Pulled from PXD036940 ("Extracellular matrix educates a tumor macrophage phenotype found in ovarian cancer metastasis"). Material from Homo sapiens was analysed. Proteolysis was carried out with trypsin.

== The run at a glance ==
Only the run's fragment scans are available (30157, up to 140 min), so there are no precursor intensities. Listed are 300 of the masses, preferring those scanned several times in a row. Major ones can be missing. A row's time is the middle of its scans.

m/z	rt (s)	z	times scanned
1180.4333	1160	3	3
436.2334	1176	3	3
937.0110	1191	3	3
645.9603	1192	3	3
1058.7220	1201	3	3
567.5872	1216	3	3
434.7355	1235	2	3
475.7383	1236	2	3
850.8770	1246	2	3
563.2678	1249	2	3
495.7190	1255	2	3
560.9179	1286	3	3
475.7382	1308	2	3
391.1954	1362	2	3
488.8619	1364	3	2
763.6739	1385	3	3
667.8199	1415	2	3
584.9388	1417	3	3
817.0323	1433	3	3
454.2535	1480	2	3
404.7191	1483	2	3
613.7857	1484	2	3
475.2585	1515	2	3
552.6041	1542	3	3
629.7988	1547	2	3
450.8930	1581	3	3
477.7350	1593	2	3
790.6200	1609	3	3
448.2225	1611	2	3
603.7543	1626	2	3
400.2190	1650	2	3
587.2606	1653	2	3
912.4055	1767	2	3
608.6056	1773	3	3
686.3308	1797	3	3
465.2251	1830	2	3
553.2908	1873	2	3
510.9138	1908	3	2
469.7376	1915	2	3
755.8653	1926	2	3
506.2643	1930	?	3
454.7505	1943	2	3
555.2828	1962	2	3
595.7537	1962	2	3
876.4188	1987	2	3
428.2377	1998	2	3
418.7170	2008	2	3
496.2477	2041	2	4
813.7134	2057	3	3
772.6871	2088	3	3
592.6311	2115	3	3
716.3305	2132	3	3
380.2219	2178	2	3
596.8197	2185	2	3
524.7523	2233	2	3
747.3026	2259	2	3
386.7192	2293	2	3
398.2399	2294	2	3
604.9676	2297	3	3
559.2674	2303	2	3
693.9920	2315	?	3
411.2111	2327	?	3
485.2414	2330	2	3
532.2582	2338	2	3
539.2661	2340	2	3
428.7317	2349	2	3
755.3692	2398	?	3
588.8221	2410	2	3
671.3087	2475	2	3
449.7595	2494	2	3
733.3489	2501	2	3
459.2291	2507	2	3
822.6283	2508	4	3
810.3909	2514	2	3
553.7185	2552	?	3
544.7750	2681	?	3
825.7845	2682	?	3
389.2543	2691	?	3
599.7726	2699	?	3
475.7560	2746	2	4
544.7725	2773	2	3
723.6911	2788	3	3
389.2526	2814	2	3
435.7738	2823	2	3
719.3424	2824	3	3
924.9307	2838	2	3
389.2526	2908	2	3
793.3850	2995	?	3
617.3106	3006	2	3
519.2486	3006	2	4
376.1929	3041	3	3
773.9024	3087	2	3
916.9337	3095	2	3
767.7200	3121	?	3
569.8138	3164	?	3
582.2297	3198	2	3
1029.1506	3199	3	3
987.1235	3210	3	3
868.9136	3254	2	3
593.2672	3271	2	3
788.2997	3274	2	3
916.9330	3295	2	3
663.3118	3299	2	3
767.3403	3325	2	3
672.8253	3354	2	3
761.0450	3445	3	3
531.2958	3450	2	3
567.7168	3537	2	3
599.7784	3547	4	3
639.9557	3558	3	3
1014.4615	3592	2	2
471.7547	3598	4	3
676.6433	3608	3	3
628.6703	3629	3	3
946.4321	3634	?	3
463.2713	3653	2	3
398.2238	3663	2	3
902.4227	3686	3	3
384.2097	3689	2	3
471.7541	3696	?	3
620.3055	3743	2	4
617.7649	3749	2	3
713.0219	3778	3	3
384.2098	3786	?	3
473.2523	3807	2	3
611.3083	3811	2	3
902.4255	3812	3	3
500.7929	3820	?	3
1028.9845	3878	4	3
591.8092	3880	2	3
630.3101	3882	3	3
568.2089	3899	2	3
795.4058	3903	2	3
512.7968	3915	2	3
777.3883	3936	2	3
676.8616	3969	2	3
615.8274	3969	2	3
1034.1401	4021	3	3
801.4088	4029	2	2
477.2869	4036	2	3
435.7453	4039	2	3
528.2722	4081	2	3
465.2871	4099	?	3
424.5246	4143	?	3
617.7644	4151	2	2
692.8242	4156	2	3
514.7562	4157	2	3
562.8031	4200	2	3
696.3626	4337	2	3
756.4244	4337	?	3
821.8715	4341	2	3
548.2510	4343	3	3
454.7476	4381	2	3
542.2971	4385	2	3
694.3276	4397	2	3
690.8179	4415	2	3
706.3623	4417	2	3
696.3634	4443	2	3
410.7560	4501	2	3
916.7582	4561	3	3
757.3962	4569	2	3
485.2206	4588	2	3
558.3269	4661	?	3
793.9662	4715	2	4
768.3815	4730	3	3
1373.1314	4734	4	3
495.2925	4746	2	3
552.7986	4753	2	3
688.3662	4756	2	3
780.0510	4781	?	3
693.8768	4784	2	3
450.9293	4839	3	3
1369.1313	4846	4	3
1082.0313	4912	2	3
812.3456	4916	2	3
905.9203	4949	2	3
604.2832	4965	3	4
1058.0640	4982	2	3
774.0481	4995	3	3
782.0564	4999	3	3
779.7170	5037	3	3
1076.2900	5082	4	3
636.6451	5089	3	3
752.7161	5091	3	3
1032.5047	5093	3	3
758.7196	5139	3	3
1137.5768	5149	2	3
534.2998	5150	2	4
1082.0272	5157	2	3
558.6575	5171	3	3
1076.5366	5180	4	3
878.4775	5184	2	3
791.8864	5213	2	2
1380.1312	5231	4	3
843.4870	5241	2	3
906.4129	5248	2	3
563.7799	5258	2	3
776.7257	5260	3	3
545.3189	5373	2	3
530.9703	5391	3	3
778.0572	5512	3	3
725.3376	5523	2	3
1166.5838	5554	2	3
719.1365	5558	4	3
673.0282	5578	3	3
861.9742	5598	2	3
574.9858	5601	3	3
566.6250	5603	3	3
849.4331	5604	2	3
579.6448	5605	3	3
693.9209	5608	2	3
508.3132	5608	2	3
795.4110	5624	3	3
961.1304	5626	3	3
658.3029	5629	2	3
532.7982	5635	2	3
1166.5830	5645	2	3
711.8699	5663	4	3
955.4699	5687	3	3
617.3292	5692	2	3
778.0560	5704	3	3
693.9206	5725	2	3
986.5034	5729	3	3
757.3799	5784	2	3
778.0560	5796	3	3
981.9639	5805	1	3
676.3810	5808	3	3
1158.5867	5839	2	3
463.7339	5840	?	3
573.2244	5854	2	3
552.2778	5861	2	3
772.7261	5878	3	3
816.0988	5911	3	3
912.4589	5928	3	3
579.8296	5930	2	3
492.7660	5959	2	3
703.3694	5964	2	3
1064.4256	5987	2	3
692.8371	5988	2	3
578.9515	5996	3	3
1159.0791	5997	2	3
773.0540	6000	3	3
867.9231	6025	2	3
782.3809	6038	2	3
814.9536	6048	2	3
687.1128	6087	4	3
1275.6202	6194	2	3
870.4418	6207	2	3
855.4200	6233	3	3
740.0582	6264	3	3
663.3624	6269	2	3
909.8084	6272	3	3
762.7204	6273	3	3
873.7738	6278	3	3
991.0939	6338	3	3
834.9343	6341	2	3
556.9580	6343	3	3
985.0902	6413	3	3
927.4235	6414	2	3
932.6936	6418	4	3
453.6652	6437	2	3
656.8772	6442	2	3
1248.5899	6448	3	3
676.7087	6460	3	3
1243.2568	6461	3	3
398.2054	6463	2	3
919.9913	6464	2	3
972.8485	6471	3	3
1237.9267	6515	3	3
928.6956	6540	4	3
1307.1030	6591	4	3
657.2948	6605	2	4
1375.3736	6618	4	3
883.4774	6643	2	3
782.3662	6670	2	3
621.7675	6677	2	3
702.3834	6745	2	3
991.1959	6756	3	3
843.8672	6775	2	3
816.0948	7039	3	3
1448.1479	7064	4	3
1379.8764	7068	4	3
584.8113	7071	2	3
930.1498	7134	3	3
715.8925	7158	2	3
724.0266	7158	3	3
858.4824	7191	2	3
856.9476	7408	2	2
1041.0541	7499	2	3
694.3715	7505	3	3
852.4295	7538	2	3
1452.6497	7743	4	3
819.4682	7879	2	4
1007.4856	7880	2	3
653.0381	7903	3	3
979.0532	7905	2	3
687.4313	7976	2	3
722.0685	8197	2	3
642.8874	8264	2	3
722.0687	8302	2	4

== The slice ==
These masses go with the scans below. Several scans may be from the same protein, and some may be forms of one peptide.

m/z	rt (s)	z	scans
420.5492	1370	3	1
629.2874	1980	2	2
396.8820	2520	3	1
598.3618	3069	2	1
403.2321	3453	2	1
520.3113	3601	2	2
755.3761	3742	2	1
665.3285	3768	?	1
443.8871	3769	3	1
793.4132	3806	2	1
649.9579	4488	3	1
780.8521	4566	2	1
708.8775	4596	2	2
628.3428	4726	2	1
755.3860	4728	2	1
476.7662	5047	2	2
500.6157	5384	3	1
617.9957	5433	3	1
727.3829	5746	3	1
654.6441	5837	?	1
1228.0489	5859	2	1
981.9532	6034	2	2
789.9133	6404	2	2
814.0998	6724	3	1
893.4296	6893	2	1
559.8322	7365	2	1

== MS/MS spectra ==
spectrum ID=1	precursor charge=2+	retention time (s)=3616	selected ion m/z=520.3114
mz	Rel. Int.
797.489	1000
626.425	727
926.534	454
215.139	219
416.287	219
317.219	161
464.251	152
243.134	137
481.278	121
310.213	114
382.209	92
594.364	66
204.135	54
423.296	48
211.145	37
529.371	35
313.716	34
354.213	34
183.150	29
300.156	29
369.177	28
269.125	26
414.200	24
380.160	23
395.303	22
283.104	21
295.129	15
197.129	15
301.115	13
Fragment assignments:
183.150 int(PI-CO)
204.135 y2
211.145 int(PI)
215.139 a2
243.134 b2
269.125 int(GNP)
283.104 int(EGN-H2O)
300.156 b3
301.115 int(EGN)
310.213 int(PIV)
313.716 y6²⁺
317.219 y3
382.209 int(GNPI)
414.200 b4
416.287 y4
423.296 int(PIVL)
529.371 y5
626.425 y6
797.489 y8
926.534 y9
Proposed peptide: LEGNPIVLGK (confidence 99%)

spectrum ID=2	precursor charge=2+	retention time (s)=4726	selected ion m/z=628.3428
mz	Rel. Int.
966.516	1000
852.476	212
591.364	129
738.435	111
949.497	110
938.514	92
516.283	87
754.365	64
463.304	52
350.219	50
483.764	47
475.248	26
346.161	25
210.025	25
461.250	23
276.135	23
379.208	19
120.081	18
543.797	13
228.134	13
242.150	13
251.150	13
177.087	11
Fragment assignments:
120.081 imm. F
177.087 y2
228.134 int(NI)
242.150 int(LQ)
251.150 int(IH)
276.135 int(QF)
350.219 b3
379.208 int(HLQ)
463.304 b4
475.248 b8-NH3²⁺
483.764 b8²⁺
591.364 b5
738.435 b6
852.476 b7
949.497 b8-NH3
966.516 b8
Proposed peptide: VIHLQFNNIAS (confidence 99%)

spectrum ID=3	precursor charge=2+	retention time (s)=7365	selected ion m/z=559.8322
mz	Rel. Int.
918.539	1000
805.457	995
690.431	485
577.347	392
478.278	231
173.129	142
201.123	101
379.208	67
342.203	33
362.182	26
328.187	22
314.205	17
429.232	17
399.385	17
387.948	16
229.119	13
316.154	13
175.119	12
Fragment assignments:
173.129 a2
175.119 y1
201.123 b2
229.119 int(LD)
314.205 b3
328.187 int(DLV)
342.203 int(LLD)
362.182 y3-NH3
379.208 y3
429.232 b4
478.278 y4
577.347 y5
690.431 y6
805.457 y7
918.539 y8
Proposed peptide: SLLDLVVFGR (confidence 99%)

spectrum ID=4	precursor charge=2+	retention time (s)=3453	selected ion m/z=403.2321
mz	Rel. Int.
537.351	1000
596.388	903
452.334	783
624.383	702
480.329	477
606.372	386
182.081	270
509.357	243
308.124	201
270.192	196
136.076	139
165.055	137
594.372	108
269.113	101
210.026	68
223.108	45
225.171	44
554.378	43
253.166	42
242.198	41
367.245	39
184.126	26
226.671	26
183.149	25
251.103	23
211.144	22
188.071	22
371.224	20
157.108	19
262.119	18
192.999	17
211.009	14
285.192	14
Fragment assignments:
136.076 imm. Y
182.081 y1
183.149 int(LP-CO)
211.144 int(LP)
242.198 a2
251.103 y2-H2O
253.166 b2-NH3
269.113 y2
270.192 b2
308.124 y3-H2O
367.245 b3
452.334 a4
480.329 b4
509.357 a5
537.351 b5
596.388 a6
606.372 b6-H2O
624.383 b6
Proposed peptide: RLPIGSY (confidence 99%)

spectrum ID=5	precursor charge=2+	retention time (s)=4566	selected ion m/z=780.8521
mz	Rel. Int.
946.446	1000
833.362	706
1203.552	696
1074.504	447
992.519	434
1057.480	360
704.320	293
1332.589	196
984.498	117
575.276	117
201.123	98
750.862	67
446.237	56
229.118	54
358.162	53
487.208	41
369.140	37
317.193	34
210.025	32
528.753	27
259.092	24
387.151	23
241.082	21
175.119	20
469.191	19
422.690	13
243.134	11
Fragment assignments:
175.119 y1
201.123 a2
229.118 b2
241.082 int(EE-H2O)
243.134 int(LE)
259.092 int(EE)
317.193 y3
358.162 b3
369.140 int(EEQ-H2O)
387.151 int(EEQ)
446.237 y4
469.191 b4-H2O
487.208 b4
528.753 y9-H2O²⁺
575.276 y5
704.320 y6
833.362 y7
946.446 y8
1057.480 y9-NH3
1074.504 y9
1203.552 y10
1332.589 y11
Proposed peptide: DLEEQLEEEEAAR (confidence 99%)

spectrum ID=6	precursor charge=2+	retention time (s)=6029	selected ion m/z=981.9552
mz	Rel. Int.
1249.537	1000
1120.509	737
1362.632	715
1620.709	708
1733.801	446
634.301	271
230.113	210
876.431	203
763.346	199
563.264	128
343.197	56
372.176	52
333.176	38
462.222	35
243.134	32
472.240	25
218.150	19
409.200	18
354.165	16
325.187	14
Fragment assignments:
218.150 y2
230.113 b2
243.134 int(LE)
325.187 b3-H2O
333.176 y3
343.197 b3
354.165 int(LEE-H2O)
372.176 int(LEE)
462.222 y4
472.240 b4
563.264 y5
634.301 y6
763.346 y7
876.431 y8
1120.509 y10
1249.537 y11
1362.632 y12
1620.709 y14
1733.801 y15
Proposed peptide: TQLEELEDELQ[Deamidated]ATEDAK (confidence 99%)

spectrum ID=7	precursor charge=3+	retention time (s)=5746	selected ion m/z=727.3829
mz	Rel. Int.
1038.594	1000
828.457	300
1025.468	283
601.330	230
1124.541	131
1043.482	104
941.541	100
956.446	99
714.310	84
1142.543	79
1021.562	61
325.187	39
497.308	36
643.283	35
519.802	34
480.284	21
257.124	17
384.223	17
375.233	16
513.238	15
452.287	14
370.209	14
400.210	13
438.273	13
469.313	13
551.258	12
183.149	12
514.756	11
Fragment assignments:
325.187 int(PLN)
375.233 y3
438.273 int(PLNL)
513.238 b9-H2O²⁺
519.802 y9²⁺
601.330 y5
643.283 b5
828.457 y7
941.541 y8
956.446 b8
1021.562 y9-NH3
1025.468 b9-H2O
1038.594 y9
1043.482 b9
1124.541 b10-H2O
1142.543 b10
Proposed peptide: YLDHNALESVPLNLPESLR (confidence 99%)

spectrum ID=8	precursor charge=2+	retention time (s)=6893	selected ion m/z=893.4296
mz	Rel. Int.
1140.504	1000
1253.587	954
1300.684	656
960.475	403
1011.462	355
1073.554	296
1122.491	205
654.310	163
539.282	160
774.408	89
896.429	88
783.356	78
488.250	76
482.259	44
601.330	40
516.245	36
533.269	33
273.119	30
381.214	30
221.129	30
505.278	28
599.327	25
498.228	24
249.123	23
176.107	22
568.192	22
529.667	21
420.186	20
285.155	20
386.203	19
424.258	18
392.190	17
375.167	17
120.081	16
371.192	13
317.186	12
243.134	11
Fragment assignments:
120.081 imm. F
221.129 a2
243.134 int(IE)
249.123 b2
273.119 int(TGN)
285.155 int(GNL)
381.214 y3
386.203 int(TGNL)
392.190 a4
420.186 b4
482.259 y4
505.278 a5
516.245 b5-NH3
533.269 b5
539.282 y5
654.310 y6
783.356 y7
896.429 y8
1011.462 y9
1122.491 y10-H2O
1140.504 y10
1253.587 y11
Proposed peptide: FTGNLIEDIEDGTFSK (confidence 99%)

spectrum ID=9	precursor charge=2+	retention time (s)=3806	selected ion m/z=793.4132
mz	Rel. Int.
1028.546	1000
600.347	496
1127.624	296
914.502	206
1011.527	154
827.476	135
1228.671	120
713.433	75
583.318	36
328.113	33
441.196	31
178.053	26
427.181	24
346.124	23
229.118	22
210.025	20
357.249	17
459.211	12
Fragment assignments:
229.118 b2
328.113 int(DET-H2O)
346.124 int(DET)
441.196 b4-H2O
459.211 b4
583.318 y5-NH3
600.347 y5
713.433 y6
827.476 y7
914.502 y8
1011.527 y9-NH3
1028.546 y9
1127.624 y10
1228.671 y11
Proposed peptide: IDETVNSNIPTNLR (confidence 99%)

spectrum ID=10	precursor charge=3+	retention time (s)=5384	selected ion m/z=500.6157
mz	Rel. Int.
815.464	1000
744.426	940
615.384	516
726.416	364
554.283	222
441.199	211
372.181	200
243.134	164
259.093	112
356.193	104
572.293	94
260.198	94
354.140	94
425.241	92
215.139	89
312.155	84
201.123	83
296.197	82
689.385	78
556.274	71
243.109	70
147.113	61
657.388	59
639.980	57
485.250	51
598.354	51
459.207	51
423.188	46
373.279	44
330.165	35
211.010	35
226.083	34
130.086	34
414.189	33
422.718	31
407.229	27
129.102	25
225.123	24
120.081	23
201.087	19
Fragment assignments:
129.102 y1-H2O
130.086 y1-NH3
147.113 y1
201.087 int(AE)
201.123 int(LS)
215.139 a2
225.123 b2-H2O
243.109 int(NQ)
243.134 b2
259.093 int(EE)
260.198 y2
312.155 int(ELS-H2O)
330.165 int(ELS)
356.193 int(NQL)
372.181 b3
373.279 y3
459.207 int(EELS)
554.283 b5-H2O
572.293 b5
598.354 y5-NH3
615.384 y5
726.416 y6-H2O
744.426 y6
815.464 y7
Proposed peptide: LEELSLAENQLLK (confidence 95%)

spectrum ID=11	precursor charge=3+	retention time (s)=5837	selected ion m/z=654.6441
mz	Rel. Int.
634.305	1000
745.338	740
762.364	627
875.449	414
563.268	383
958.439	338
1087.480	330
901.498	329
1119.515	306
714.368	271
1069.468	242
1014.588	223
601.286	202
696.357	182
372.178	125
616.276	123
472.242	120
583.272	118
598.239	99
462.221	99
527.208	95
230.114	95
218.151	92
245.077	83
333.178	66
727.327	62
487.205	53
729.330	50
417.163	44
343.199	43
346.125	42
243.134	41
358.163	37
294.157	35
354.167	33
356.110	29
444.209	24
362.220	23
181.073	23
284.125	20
Relative to scan 6, the neutral mass is about 0.99 Da lighter. The peaks in common include that scan's b2, b3, b4, y2, y3, y4, y5 and y6. Moved by the same mass: that scan's y7 to 762.364, y8 to 875.449, y10 to 1119.515.
Fragment assignments:
218.151 y2
230.114 b2
243.134 int(LE)
245.077 int(ED)
333.178 y3
343.199 b3
346.125 int(TED)
354.167 int(LEE-H2O)
358.163 int(LED)
372.178 int(LEE)
417.163 int(ATED)
444.209 y4-H2O
462.221 y4
472.242 b4
487.205 int(ELED)
563.268 y5
583.272 b5-H2O
601.286 b5
616.276 y11-NH3²⁺
634.305 y6
696.357 b6-H2O
714.368 b6
745.338 y7-NH3
762.364 y7
875.449 y8
958.439 b8
1069.468 b9-H2O
1087.480 b9
1119.515 y10
Proposed peptide: TQLEELEDELQATEDAK (confidence 99%)

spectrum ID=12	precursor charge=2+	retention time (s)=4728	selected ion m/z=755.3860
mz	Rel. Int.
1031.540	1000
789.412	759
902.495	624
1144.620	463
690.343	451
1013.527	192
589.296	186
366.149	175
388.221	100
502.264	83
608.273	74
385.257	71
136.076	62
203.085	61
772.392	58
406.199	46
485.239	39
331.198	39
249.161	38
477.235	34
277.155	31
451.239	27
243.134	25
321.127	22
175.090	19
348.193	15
Fragment assignments:
136.076 imm. Y
175.090 a2
203.085 b2
243.134 int(LE)
249.161 int(YL-CO)
277.155 int(YL)
331.198 y3
348.193 int(AYL)
366.149 b3
388.221 y4
406.199 int(YLE)
477.235 int(AYLE)
485.239 y5-NH3
502.264 y5
589.296 y6
608.273 b5
690.343 y7
772.392 y8-NH3
789.412 y8
902.495 y9
1013.527 y10-H2O
1031.540 y10
1144.620 y11
Proposed peptide: MAYLEIVTSNGPSK (confidence 99%)

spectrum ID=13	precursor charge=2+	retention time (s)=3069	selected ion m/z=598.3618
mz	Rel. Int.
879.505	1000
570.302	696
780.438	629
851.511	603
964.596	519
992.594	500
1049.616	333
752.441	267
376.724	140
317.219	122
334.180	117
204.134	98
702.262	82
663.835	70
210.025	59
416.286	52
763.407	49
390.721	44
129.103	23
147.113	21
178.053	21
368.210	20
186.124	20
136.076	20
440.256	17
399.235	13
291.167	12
Against scan 1, this peptide measures about 156.10 Da heavier. Recurring here: that scan's y2, y3 and y4. Moved by the same mass: scan 1's b2 to 399.235 (b3 here), b4 to 570.302 (b5 here).
Fragment assignments:
129.103 y1-H2O
147.113 y1
186.124 y2-H2O
204.134 y2
317.219 y3
334.180 b6²⁺
390.721 b7²⁺
399.235 b3
416.286 y4
440.256 b8²⁺
570.302 b5
752.441 a7
763.407 b7-NH3
780.438 b7
851.511 a8
879.505 b8
964.596 a9
992.594 b9
1049.616 b10
Proposed peptide: RLEGNPIVLGK (confidence 99%)

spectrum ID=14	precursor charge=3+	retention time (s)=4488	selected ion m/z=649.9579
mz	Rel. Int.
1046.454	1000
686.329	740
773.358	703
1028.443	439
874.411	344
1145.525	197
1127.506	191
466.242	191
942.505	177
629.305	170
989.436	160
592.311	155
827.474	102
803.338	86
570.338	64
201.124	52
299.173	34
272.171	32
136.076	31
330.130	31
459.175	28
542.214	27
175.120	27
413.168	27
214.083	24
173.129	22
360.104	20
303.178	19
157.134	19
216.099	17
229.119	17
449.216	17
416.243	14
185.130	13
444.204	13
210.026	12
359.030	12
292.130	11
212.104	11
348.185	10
Fragment assignments:
136.076 imm. Y
173.129 int(SL-CO)
175.120 y1
201.124 int(SL)
214.083 b3-H2O
292.130 int(YQ)
303.178 y2
330.130 int(DDV)
360.104 int(EDD)
449.216 y3-NH3
459.175 int(EDDV)
466.242 y3
629.305 y4
686.329 y5
773.358 y6
803.338 b8
874.411 y7
989.436 y8
1028.443 y9-H2O
1046.454 y9
1127.506 y10-H2O
1145.525 y10
Proposed peptide: GSSLEDDVVGDTSGYYQR (confidence 99%)

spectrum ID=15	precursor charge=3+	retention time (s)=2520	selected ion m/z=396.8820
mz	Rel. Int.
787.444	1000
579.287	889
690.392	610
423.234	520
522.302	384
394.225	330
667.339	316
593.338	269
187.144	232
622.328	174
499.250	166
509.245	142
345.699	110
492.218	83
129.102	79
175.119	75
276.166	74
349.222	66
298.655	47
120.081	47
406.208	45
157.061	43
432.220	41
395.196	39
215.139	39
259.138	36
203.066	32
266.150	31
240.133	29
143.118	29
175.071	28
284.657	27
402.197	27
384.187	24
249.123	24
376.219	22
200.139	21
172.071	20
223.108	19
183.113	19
Fragment assignments:
120.081 imm. F
175.071 a2
175.119 y1
200.139 int(AK)
203.066 b2
249.123 int(FT)
259.138 y2-NH3
266.150 int(PPA)
276.166 y2
298.655 b6²⁺
345.699 y6²⁺
384.187 b4-H2O
394.225 y7²⁺
402.197 b4
406.208 y3-NH3
423.234 y3
499.250 b5
522.302 y4
593.338 y5
667.339 b7
690.392 y6
787.444 y7
Proposed peptide: SDAKPPAVFTR (confidence 99%)

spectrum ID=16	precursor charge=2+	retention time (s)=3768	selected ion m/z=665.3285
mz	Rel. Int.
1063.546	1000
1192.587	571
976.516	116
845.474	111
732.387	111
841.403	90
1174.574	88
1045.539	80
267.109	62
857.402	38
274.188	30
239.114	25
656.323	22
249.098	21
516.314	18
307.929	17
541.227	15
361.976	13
Fragment assignments:
239.114 a2
249.098 b2-H2O
267.109 b2
274.188 y2
516.314 y4
656.323 precursor-H2O²⁺
732.387 y6
845.474 y7
976.516 y8
1045.539 y9-H2O
1063.546 y9
1174.574 y10-H2O
1192.587 y10
Proposed peptide: HESMISELEVR (confidence 99%)

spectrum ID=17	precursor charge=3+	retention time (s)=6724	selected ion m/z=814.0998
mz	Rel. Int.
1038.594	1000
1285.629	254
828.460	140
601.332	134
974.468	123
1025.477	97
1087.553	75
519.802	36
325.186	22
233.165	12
Compared with scan 7, this peptide measures about 260.15 Da heavier. Recurring here: scan 7's y5, y7, y9 and y9²⁺.
Fragment assignments:
233.165 a2
325.186 int(PLN)
519.802 y9²⁺
601.332 y5
828.460 y7
974.468 b8
1038.594 y9
1087.553 b9
1285.629 b11-H2O
Proposed peptide: FLYLDHNALESVPLNLPESLR (confidence 90%)

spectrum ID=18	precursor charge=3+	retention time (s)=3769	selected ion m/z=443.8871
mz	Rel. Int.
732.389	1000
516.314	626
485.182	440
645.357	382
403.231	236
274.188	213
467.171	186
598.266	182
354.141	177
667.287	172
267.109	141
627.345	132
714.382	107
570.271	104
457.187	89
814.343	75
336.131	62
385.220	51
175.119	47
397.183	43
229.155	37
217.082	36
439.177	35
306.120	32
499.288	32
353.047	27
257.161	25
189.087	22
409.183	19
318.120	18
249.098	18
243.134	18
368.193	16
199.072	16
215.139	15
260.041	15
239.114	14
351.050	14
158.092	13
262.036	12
The same neutral mass as scan 16, in a different charge state and at about the same time. Shared peaks include scan 16's b2, y2, y4 and y6.
Fragment assignments:
158.092 y1-NH3
175.119 y1
189.087 int(ES-CO)
199.072 int(ES-H2O)
215.139 int(EL-CO)
217.082 int(ES)
239.114 a2
243.134 int(EL)
249.098 b2-H2O
257.161 y2-NH3
267.109 b2
274.188 y2
336.131 b3-H2O
354.141 b3
385.220 y3-H2O
403.231 y3
457.187 a4
467.171 b4-H2O
485.182 b4
499.288 y4-NH3
516.314 y4
570.271 a5
598.266 b5
627.345 y5-H2O
645.357 y5
667.287 b6-H2O
714.382 y6-H2O
732.389 y6
814.343 b7
Proposed peptide: HESMISELEVR (confidence 99%)

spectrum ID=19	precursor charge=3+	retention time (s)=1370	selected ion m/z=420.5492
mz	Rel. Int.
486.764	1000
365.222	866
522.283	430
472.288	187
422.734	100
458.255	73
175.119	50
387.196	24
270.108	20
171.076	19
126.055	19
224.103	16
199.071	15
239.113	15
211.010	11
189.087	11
Fragment assignments:
175.119 y1
189.087 a2
199.071 b2-H2O
270.108 b3-H2O
365.222 y6²⁺
422.734 y7²⁺
458.255 y8²⁺
472.288 y4
486.764 y9²⁺
522.283 y10²⁺
Proposed peptide: ESAGADTRPTVR (confidence 99%)

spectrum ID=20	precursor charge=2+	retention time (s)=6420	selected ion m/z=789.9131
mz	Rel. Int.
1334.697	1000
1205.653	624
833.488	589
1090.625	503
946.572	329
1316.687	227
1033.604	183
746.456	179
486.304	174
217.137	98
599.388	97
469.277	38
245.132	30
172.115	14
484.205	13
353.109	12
Fragment assignments:
217.137 a2
245.132 b2
469.277 y4-NH3
486.304 y4
599.388 y5
746.456 y6
833.488 y7
946.572 y8
1033.604 y9
1090.625 y10
1205.653 y11
1316.687 y12-H2O
1334.697 y12
Proposed peptide: MIEN[Deamidated]GSLSFLPTLR (confidence 99%)

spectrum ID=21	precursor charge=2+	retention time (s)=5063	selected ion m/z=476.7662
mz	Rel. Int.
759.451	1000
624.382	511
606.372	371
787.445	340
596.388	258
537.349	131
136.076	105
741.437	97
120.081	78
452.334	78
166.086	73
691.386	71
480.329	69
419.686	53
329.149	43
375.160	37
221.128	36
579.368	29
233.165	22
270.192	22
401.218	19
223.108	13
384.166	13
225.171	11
Relative to scan 4, this peptide measures about 147.07 Da heavier. Recurring here: that scan's b2, b4, b5 and b6. Shifted by that mass: that scan's y1 to 329.149 (y2 here).
Fragment assignments:
120.081 imm. F
136.076 imm. Y
166.086 y1
270.192 b2
329.149 y2
452.334 a4
480.329 b4
537.349 b5
596.388 a6
606.372 b6-H2O
624.382 b6
759.451 a7
787.445 b7
Proposed peptide: RLPIGSYF (confidence 99%)

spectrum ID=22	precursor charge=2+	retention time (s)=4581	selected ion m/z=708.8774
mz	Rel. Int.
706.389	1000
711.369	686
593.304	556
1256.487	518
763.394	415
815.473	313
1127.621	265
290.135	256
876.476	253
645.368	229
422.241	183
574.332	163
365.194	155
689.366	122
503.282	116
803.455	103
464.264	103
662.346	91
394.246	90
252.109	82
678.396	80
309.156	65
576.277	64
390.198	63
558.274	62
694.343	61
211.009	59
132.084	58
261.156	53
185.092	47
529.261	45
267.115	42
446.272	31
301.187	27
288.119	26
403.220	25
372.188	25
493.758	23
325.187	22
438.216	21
Fragment assignments:
185.092 int(PS)
252.109 b2
290.135 y3
309.156 int(PPN)
325.187 int(PNL)
365.194 b3
403.220 y4
422.241 int(IPPN)
464.264 b4
576.277 b5-NH3
593.304 b5
678.396 a6
689.366 b6-NH3
694.343 y7-NH3
706.389 b6
711.369 y7
1127.621 b10
Proposed peptide: NHLVEIPPNLPSS (confidence 99%)

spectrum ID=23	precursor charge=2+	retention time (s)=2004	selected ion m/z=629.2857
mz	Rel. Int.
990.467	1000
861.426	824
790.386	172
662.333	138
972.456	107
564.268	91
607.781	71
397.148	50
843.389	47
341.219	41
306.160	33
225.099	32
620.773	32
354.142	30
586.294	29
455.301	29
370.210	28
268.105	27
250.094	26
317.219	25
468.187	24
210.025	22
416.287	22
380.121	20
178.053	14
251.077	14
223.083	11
Fragment assignments:
250.094 b2-H2O
268.105 b2
306.160 y2
397.148 b3
468.187 b4
564.268 y9²⁺
620.773 precursor-NH3²⁺
662.333 y5
790.386 y6
861.426 y7
972.456 y8-H2O
990.467 y8
Proposed peptide: [Carbamyl]-SHEAQVQEMR (confidence 90%)

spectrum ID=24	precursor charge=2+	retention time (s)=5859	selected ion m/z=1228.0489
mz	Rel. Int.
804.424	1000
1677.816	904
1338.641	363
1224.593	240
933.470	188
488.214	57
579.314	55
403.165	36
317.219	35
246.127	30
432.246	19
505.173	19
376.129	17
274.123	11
Fragment assignments:
246.127 a2
274.123 b2
317.219 y3
376.129 int(M[Oxidation]GGN)
403.165 b3
432.246 y4
488.214 int(PGAFD)
579.314 y5
804.424 y8
933.470 y9
1224.593 y12
1338.641 y13
1677.816 y16
Proposed peptide: C[Carbamidomethyl]IEM[Oxidation]GGNPLENSGFEPGAFDGLK (confidence 90%)

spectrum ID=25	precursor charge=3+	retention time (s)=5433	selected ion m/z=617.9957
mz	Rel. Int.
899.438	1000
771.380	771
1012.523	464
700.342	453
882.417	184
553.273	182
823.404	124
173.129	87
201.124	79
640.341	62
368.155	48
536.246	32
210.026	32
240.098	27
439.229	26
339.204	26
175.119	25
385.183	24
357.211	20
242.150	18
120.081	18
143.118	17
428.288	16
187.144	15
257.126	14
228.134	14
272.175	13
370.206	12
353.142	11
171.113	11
Fragment assignments:
120.081 imm. F
173.129 a2
175.119 y1
201.124 b2
228.134 int(VQ)
242.150 int(QL)
257.126 int(QQ)
339.204 b4-H2O
357.211 b4
370.206 int(QQL)
385.183 int(QQQ)
439.229 y3
536.246 y4-NH3
553.273 y4
700.342 y5
771.380 y6
882.417 y7-NH3
899.438 y7
1012.523 y8
Proposed peptide: SLVGVQQQLQAFNTYR (confidence 99%)

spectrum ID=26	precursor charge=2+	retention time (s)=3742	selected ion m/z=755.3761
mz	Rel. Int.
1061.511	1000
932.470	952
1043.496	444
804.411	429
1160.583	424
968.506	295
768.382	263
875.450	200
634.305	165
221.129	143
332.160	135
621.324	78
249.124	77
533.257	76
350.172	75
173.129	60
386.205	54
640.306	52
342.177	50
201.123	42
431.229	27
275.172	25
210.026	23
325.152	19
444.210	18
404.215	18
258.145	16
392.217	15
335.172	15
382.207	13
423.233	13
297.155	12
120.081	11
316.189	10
Fragment assignments:
120.081 imm. F
173.129 int(TV-CO)
201.123 int(TV)
221.129 a2
249.124 b2
258.145 y2-NH3
275.172 y2
332.160 b3-H2O
350.172 b3
386.205 y3-H2O
404.215 y3
431.229 b4-H2O
533.257 y4
634.305 y5
804.411 y7
875.450 y8
932.470 y9
1043.496 y10-H2O
1061.511 y10
1160.583 y11
Proposed peptide: TFTVEGAGLTEEQK (confidence 99%)

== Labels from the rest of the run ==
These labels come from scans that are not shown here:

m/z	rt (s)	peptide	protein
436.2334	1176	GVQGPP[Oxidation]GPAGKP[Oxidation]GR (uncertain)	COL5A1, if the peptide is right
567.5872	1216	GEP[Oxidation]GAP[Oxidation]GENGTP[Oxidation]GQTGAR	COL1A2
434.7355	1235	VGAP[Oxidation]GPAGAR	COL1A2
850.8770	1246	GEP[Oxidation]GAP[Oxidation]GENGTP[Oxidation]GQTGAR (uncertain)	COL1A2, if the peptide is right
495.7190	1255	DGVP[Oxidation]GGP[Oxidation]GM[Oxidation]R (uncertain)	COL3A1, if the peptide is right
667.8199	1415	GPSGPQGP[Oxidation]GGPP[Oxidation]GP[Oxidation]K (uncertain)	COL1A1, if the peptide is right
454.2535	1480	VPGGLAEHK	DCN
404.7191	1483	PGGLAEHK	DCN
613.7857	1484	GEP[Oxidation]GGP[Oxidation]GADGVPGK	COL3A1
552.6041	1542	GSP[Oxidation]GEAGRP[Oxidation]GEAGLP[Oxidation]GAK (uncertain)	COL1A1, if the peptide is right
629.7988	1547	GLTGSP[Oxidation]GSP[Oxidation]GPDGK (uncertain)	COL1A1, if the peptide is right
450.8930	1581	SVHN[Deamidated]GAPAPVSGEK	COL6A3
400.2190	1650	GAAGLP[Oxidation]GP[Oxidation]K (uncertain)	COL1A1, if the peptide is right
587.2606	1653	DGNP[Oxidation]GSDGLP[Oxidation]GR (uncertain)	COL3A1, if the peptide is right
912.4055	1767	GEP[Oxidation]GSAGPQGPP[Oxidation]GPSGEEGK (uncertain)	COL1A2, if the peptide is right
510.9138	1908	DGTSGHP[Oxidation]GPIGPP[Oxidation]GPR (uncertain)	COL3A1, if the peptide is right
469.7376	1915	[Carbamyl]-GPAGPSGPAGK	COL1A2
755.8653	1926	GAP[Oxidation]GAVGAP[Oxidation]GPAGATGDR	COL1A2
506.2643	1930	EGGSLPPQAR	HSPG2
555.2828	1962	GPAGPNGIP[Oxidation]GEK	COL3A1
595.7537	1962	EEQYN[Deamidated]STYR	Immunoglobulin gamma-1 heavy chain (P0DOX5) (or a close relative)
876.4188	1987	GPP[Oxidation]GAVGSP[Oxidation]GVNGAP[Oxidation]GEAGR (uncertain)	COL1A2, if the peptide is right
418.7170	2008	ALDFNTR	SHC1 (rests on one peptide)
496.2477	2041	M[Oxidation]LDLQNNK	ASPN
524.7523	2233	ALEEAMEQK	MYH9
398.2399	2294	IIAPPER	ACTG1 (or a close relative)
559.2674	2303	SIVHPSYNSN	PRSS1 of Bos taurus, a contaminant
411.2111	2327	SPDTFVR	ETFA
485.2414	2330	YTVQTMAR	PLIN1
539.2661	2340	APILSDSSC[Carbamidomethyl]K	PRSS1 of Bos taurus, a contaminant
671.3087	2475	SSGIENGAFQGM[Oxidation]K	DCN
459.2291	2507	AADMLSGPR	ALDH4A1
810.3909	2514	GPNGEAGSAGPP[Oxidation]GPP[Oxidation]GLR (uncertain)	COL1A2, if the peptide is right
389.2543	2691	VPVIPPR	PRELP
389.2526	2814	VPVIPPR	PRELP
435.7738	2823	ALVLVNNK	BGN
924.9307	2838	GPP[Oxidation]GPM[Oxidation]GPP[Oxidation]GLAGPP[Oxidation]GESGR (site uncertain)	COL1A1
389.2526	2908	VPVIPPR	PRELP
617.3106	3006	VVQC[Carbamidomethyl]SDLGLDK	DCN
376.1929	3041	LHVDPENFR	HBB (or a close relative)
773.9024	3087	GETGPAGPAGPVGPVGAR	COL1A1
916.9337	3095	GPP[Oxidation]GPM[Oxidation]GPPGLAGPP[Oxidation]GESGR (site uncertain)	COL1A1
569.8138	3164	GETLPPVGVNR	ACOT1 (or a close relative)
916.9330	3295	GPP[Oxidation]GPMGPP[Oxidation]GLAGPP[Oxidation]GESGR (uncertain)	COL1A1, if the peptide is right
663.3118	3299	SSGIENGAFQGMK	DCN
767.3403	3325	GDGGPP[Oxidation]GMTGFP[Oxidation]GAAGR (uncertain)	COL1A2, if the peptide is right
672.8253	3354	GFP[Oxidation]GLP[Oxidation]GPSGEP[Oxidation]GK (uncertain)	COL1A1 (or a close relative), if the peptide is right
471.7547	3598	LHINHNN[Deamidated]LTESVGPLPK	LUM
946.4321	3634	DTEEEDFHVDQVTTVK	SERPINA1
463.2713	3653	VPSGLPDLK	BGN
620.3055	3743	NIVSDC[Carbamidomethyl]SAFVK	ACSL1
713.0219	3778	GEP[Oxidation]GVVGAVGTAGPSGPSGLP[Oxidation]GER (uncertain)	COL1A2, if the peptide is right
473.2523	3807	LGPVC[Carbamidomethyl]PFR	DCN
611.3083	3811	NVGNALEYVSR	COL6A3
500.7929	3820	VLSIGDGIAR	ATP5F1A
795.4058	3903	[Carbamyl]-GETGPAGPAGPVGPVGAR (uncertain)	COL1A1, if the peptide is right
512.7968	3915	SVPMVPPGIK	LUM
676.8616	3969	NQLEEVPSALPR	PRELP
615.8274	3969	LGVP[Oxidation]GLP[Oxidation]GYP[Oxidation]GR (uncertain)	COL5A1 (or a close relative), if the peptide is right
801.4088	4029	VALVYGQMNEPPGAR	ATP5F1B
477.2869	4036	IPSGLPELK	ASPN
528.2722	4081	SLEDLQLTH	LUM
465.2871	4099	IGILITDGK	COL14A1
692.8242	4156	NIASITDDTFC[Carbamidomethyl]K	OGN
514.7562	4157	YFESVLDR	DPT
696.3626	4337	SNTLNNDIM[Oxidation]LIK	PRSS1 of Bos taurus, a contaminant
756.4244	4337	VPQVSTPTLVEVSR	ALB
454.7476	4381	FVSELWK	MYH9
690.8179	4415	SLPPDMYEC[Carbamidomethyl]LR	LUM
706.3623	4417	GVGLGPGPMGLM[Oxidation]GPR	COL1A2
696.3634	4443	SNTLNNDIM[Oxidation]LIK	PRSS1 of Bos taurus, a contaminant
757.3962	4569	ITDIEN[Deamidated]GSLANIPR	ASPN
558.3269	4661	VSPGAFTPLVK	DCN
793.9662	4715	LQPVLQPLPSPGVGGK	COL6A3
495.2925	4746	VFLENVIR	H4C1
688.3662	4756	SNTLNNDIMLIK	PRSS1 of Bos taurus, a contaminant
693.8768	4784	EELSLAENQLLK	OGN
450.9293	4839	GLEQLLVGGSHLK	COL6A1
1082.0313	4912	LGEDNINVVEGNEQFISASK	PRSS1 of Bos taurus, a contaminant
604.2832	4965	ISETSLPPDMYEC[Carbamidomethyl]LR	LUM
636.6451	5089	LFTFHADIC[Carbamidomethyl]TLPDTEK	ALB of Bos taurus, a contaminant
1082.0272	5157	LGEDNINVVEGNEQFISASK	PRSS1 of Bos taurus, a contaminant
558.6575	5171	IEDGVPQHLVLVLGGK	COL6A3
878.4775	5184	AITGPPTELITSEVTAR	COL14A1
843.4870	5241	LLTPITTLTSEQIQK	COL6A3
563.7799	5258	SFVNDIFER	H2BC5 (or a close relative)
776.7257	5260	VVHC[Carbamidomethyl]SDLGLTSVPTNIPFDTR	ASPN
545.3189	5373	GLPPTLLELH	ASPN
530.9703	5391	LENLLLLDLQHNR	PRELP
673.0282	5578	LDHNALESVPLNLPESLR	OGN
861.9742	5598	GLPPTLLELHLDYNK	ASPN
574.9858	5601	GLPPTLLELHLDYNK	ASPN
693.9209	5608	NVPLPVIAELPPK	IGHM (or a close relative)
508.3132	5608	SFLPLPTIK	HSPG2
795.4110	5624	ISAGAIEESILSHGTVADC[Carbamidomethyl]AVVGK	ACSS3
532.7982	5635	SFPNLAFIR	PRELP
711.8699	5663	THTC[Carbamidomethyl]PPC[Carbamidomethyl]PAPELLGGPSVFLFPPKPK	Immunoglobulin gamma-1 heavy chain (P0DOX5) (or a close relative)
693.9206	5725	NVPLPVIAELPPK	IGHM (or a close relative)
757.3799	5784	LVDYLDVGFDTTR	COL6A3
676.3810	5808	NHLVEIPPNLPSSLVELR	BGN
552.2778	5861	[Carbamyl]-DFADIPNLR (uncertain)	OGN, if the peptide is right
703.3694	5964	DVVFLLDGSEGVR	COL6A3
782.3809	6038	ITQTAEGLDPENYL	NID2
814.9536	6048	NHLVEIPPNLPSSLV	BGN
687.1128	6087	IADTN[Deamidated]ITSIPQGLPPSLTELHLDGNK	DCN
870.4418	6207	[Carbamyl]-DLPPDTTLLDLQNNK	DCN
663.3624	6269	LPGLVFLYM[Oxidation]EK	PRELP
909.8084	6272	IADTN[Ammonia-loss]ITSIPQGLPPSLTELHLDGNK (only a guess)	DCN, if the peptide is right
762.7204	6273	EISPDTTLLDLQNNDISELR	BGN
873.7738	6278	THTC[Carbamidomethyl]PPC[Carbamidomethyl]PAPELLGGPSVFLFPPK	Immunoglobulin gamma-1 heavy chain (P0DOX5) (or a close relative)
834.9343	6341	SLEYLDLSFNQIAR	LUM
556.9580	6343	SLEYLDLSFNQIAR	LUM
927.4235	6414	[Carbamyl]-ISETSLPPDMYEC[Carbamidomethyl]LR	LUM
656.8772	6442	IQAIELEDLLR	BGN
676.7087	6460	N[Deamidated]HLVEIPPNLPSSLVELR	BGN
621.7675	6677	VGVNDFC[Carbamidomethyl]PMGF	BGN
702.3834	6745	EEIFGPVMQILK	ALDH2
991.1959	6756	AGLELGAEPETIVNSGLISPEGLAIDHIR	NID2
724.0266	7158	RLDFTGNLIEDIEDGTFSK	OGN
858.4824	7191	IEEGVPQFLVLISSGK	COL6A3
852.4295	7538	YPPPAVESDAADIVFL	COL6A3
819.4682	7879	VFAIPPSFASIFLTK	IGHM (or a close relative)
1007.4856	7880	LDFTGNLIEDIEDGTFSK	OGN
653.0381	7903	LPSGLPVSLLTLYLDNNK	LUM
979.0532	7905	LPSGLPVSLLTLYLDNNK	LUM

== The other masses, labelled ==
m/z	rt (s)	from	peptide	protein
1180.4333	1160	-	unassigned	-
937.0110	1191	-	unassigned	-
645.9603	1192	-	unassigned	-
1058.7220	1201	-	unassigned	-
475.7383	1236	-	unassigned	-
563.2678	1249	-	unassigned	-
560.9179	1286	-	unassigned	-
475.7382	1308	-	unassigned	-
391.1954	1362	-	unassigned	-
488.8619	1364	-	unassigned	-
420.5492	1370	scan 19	ESAGADTRPTVR	NDUFS3
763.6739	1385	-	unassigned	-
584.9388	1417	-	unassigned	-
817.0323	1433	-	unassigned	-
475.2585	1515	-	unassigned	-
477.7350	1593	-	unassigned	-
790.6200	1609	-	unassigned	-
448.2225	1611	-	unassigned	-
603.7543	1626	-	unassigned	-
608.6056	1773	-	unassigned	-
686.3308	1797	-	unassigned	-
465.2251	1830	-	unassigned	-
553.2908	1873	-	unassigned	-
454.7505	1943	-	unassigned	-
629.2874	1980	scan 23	[Carbamyl]-SHEAQVQEMR	MYH11
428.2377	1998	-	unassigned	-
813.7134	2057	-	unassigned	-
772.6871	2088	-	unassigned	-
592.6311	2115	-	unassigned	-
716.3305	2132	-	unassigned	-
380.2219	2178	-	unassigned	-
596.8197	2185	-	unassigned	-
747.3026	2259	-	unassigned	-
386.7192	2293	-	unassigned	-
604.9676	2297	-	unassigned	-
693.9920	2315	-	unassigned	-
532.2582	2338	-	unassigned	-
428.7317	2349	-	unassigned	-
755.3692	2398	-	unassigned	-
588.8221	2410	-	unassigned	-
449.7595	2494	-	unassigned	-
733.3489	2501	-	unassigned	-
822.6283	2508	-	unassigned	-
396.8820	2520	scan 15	SDAKPPAVFTR	CMA1
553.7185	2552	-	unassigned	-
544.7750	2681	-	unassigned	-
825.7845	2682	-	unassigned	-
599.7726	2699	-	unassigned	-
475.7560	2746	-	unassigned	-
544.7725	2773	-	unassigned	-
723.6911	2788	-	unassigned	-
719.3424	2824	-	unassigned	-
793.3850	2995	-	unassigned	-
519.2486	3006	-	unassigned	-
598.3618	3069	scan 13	RLEGNPIVLGK	OGN
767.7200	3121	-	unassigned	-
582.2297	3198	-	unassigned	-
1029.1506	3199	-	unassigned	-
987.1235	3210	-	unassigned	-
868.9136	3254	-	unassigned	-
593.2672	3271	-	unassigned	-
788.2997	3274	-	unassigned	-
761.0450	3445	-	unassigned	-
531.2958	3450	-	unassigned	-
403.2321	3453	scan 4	RLPIGSY	OGN
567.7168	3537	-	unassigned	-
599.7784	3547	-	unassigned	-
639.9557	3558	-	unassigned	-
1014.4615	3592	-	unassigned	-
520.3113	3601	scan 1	LEGNPIVLGK	OGN
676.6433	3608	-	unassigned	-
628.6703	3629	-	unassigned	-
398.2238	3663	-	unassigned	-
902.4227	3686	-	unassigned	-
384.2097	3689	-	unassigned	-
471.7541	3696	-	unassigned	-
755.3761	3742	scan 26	TFTVEGAGLTEEQK	TGM2
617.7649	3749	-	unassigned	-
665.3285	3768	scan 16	HESMISELEVR	MYH11
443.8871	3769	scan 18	HESMISELEVR	MYH11
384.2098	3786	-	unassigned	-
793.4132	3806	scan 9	IDETVNSNIPTNLR	FGB
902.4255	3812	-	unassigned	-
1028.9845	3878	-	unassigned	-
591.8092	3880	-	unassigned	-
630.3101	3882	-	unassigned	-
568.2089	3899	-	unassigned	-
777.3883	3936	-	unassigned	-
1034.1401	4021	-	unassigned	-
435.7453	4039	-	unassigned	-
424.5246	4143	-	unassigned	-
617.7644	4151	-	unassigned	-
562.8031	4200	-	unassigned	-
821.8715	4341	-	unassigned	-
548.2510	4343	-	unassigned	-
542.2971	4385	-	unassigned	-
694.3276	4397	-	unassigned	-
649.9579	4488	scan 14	GSSLEDDVVGDTSGYYQR	ANXA5
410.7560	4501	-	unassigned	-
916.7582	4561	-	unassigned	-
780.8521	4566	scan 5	DLEEQLEEEEAAR	MYH11
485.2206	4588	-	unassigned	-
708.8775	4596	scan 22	NHLVEIPPNLPSS	BGN
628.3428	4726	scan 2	VIHLQFNNIAS	OGN
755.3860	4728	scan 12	MAYLEIVTSNGPSK	CMA1
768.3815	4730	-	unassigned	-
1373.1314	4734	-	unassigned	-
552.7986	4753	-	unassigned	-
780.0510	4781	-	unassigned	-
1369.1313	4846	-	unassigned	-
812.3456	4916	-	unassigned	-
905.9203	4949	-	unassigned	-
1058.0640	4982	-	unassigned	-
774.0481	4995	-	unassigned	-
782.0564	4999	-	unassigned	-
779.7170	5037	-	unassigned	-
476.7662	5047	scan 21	RLPIGSYF	OGN
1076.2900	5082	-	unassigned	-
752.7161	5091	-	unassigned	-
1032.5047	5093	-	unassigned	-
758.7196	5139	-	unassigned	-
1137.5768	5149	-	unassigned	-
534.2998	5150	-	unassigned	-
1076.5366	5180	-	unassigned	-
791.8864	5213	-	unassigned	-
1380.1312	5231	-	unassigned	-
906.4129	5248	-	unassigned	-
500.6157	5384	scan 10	LEELSLAENQLLK	OGN
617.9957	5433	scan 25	SLVGVQQQLQAFNTYR	SPTBN1
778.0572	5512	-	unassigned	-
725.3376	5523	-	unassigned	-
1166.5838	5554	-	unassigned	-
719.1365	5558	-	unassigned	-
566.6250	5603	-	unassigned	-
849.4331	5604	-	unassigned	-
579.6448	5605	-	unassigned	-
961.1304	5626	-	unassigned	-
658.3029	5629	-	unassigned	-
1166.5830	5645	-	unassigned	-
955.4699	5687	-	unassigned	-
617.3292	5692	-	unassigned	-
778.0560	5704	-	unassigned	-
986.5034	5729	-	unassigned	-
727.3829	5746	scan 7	YLDHNALESVPLNLPESLR	OGN
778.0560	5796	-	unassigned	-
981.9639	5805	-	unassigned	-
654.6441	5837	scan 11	TQLEELEDELQATEDAK	MYH11 (or a close relative)
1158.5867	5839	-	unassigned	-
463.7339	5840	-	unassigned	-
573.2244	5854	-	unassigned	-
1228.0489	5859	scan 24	C[Carbamidomethyl]IEM[Oxidation]GGNPLENSGFEPGAFDGLK	BGN
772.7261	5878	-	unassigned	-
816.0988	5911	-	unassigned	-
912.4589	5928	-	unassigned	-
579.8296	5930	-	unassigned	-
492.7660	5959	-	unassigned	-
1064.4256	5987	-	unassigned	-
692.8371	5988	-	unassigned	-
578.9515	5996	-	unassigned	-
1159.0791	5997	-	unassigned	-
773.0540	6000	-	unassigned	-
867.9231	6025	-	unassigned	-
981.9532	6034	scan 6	TQLEELEDELQ[Deamidated]ATEDAK	MYH11 (or a close relative)
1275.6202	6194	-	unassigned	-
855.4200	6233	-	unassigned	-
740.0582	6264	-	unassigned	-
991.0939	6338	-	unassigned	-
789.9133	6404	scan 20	MIEN[Deamidated]GSLSFLPTLR	BGN
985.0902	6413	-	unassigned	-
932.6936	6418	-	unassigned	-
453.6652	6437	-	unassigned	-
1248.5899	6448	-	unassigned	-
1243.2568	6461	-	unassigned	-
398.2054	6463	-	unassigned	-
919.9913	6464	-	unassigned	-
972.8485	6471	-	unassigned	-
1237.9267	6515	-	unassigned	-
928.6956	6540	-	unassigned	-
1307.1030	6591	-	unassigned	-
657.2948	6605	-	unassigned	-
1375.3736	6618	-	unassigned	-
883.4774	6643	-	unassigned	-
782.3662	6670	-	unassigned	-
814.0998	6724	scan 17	FLYLDHNALESVPLNLPESLR	OGN
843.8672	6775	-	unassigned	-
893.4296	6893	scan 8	FTGNLIEDIEDGTFSK	OGN
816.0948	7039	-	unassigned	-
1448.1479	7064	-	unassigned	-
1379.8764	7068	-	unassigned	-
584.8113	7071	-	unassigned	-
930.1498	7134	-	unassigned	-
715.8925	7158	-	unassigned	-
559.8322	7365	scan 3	SLLDLVVFGR	SDHA
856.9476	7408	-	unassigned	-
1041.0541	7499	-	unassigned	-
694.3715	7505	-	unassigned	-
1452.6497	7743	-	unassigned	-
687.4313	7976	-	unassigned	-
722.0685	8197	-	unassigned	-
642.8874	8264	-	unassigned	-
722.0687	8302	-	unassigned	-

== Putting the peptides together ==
- Scans 1, 2, 4, 7, 8, 10, 13, 17 and 21: 9 peptides of Mimecan (OGN, P20774). These scans cover residues 150-165, 169-181, 217-248, 271-281 and 291-298 of its 298 residues.
- Scans 5, 6, 11, 16, 18 and 23: 4 peptides of Myosin-11 (MYH11, P35749). These scans cover residues 954-966, 1032-1042, 1189-1198 and 1546-1562 of its 1972 residues. 1 of the peptides could also come from a close relative.
- Scans 12 and 15: 2 peptides of Chymase (CMA1, P23946). These scans cover residues 36-49 and 222-232 of its 247 residues.
- Scans 20, 22 and 24: 3 peptides of Biglycan (BGN, P21810). These scans cover residues 148-160, 187-209 and 267-280 of its 368 residues.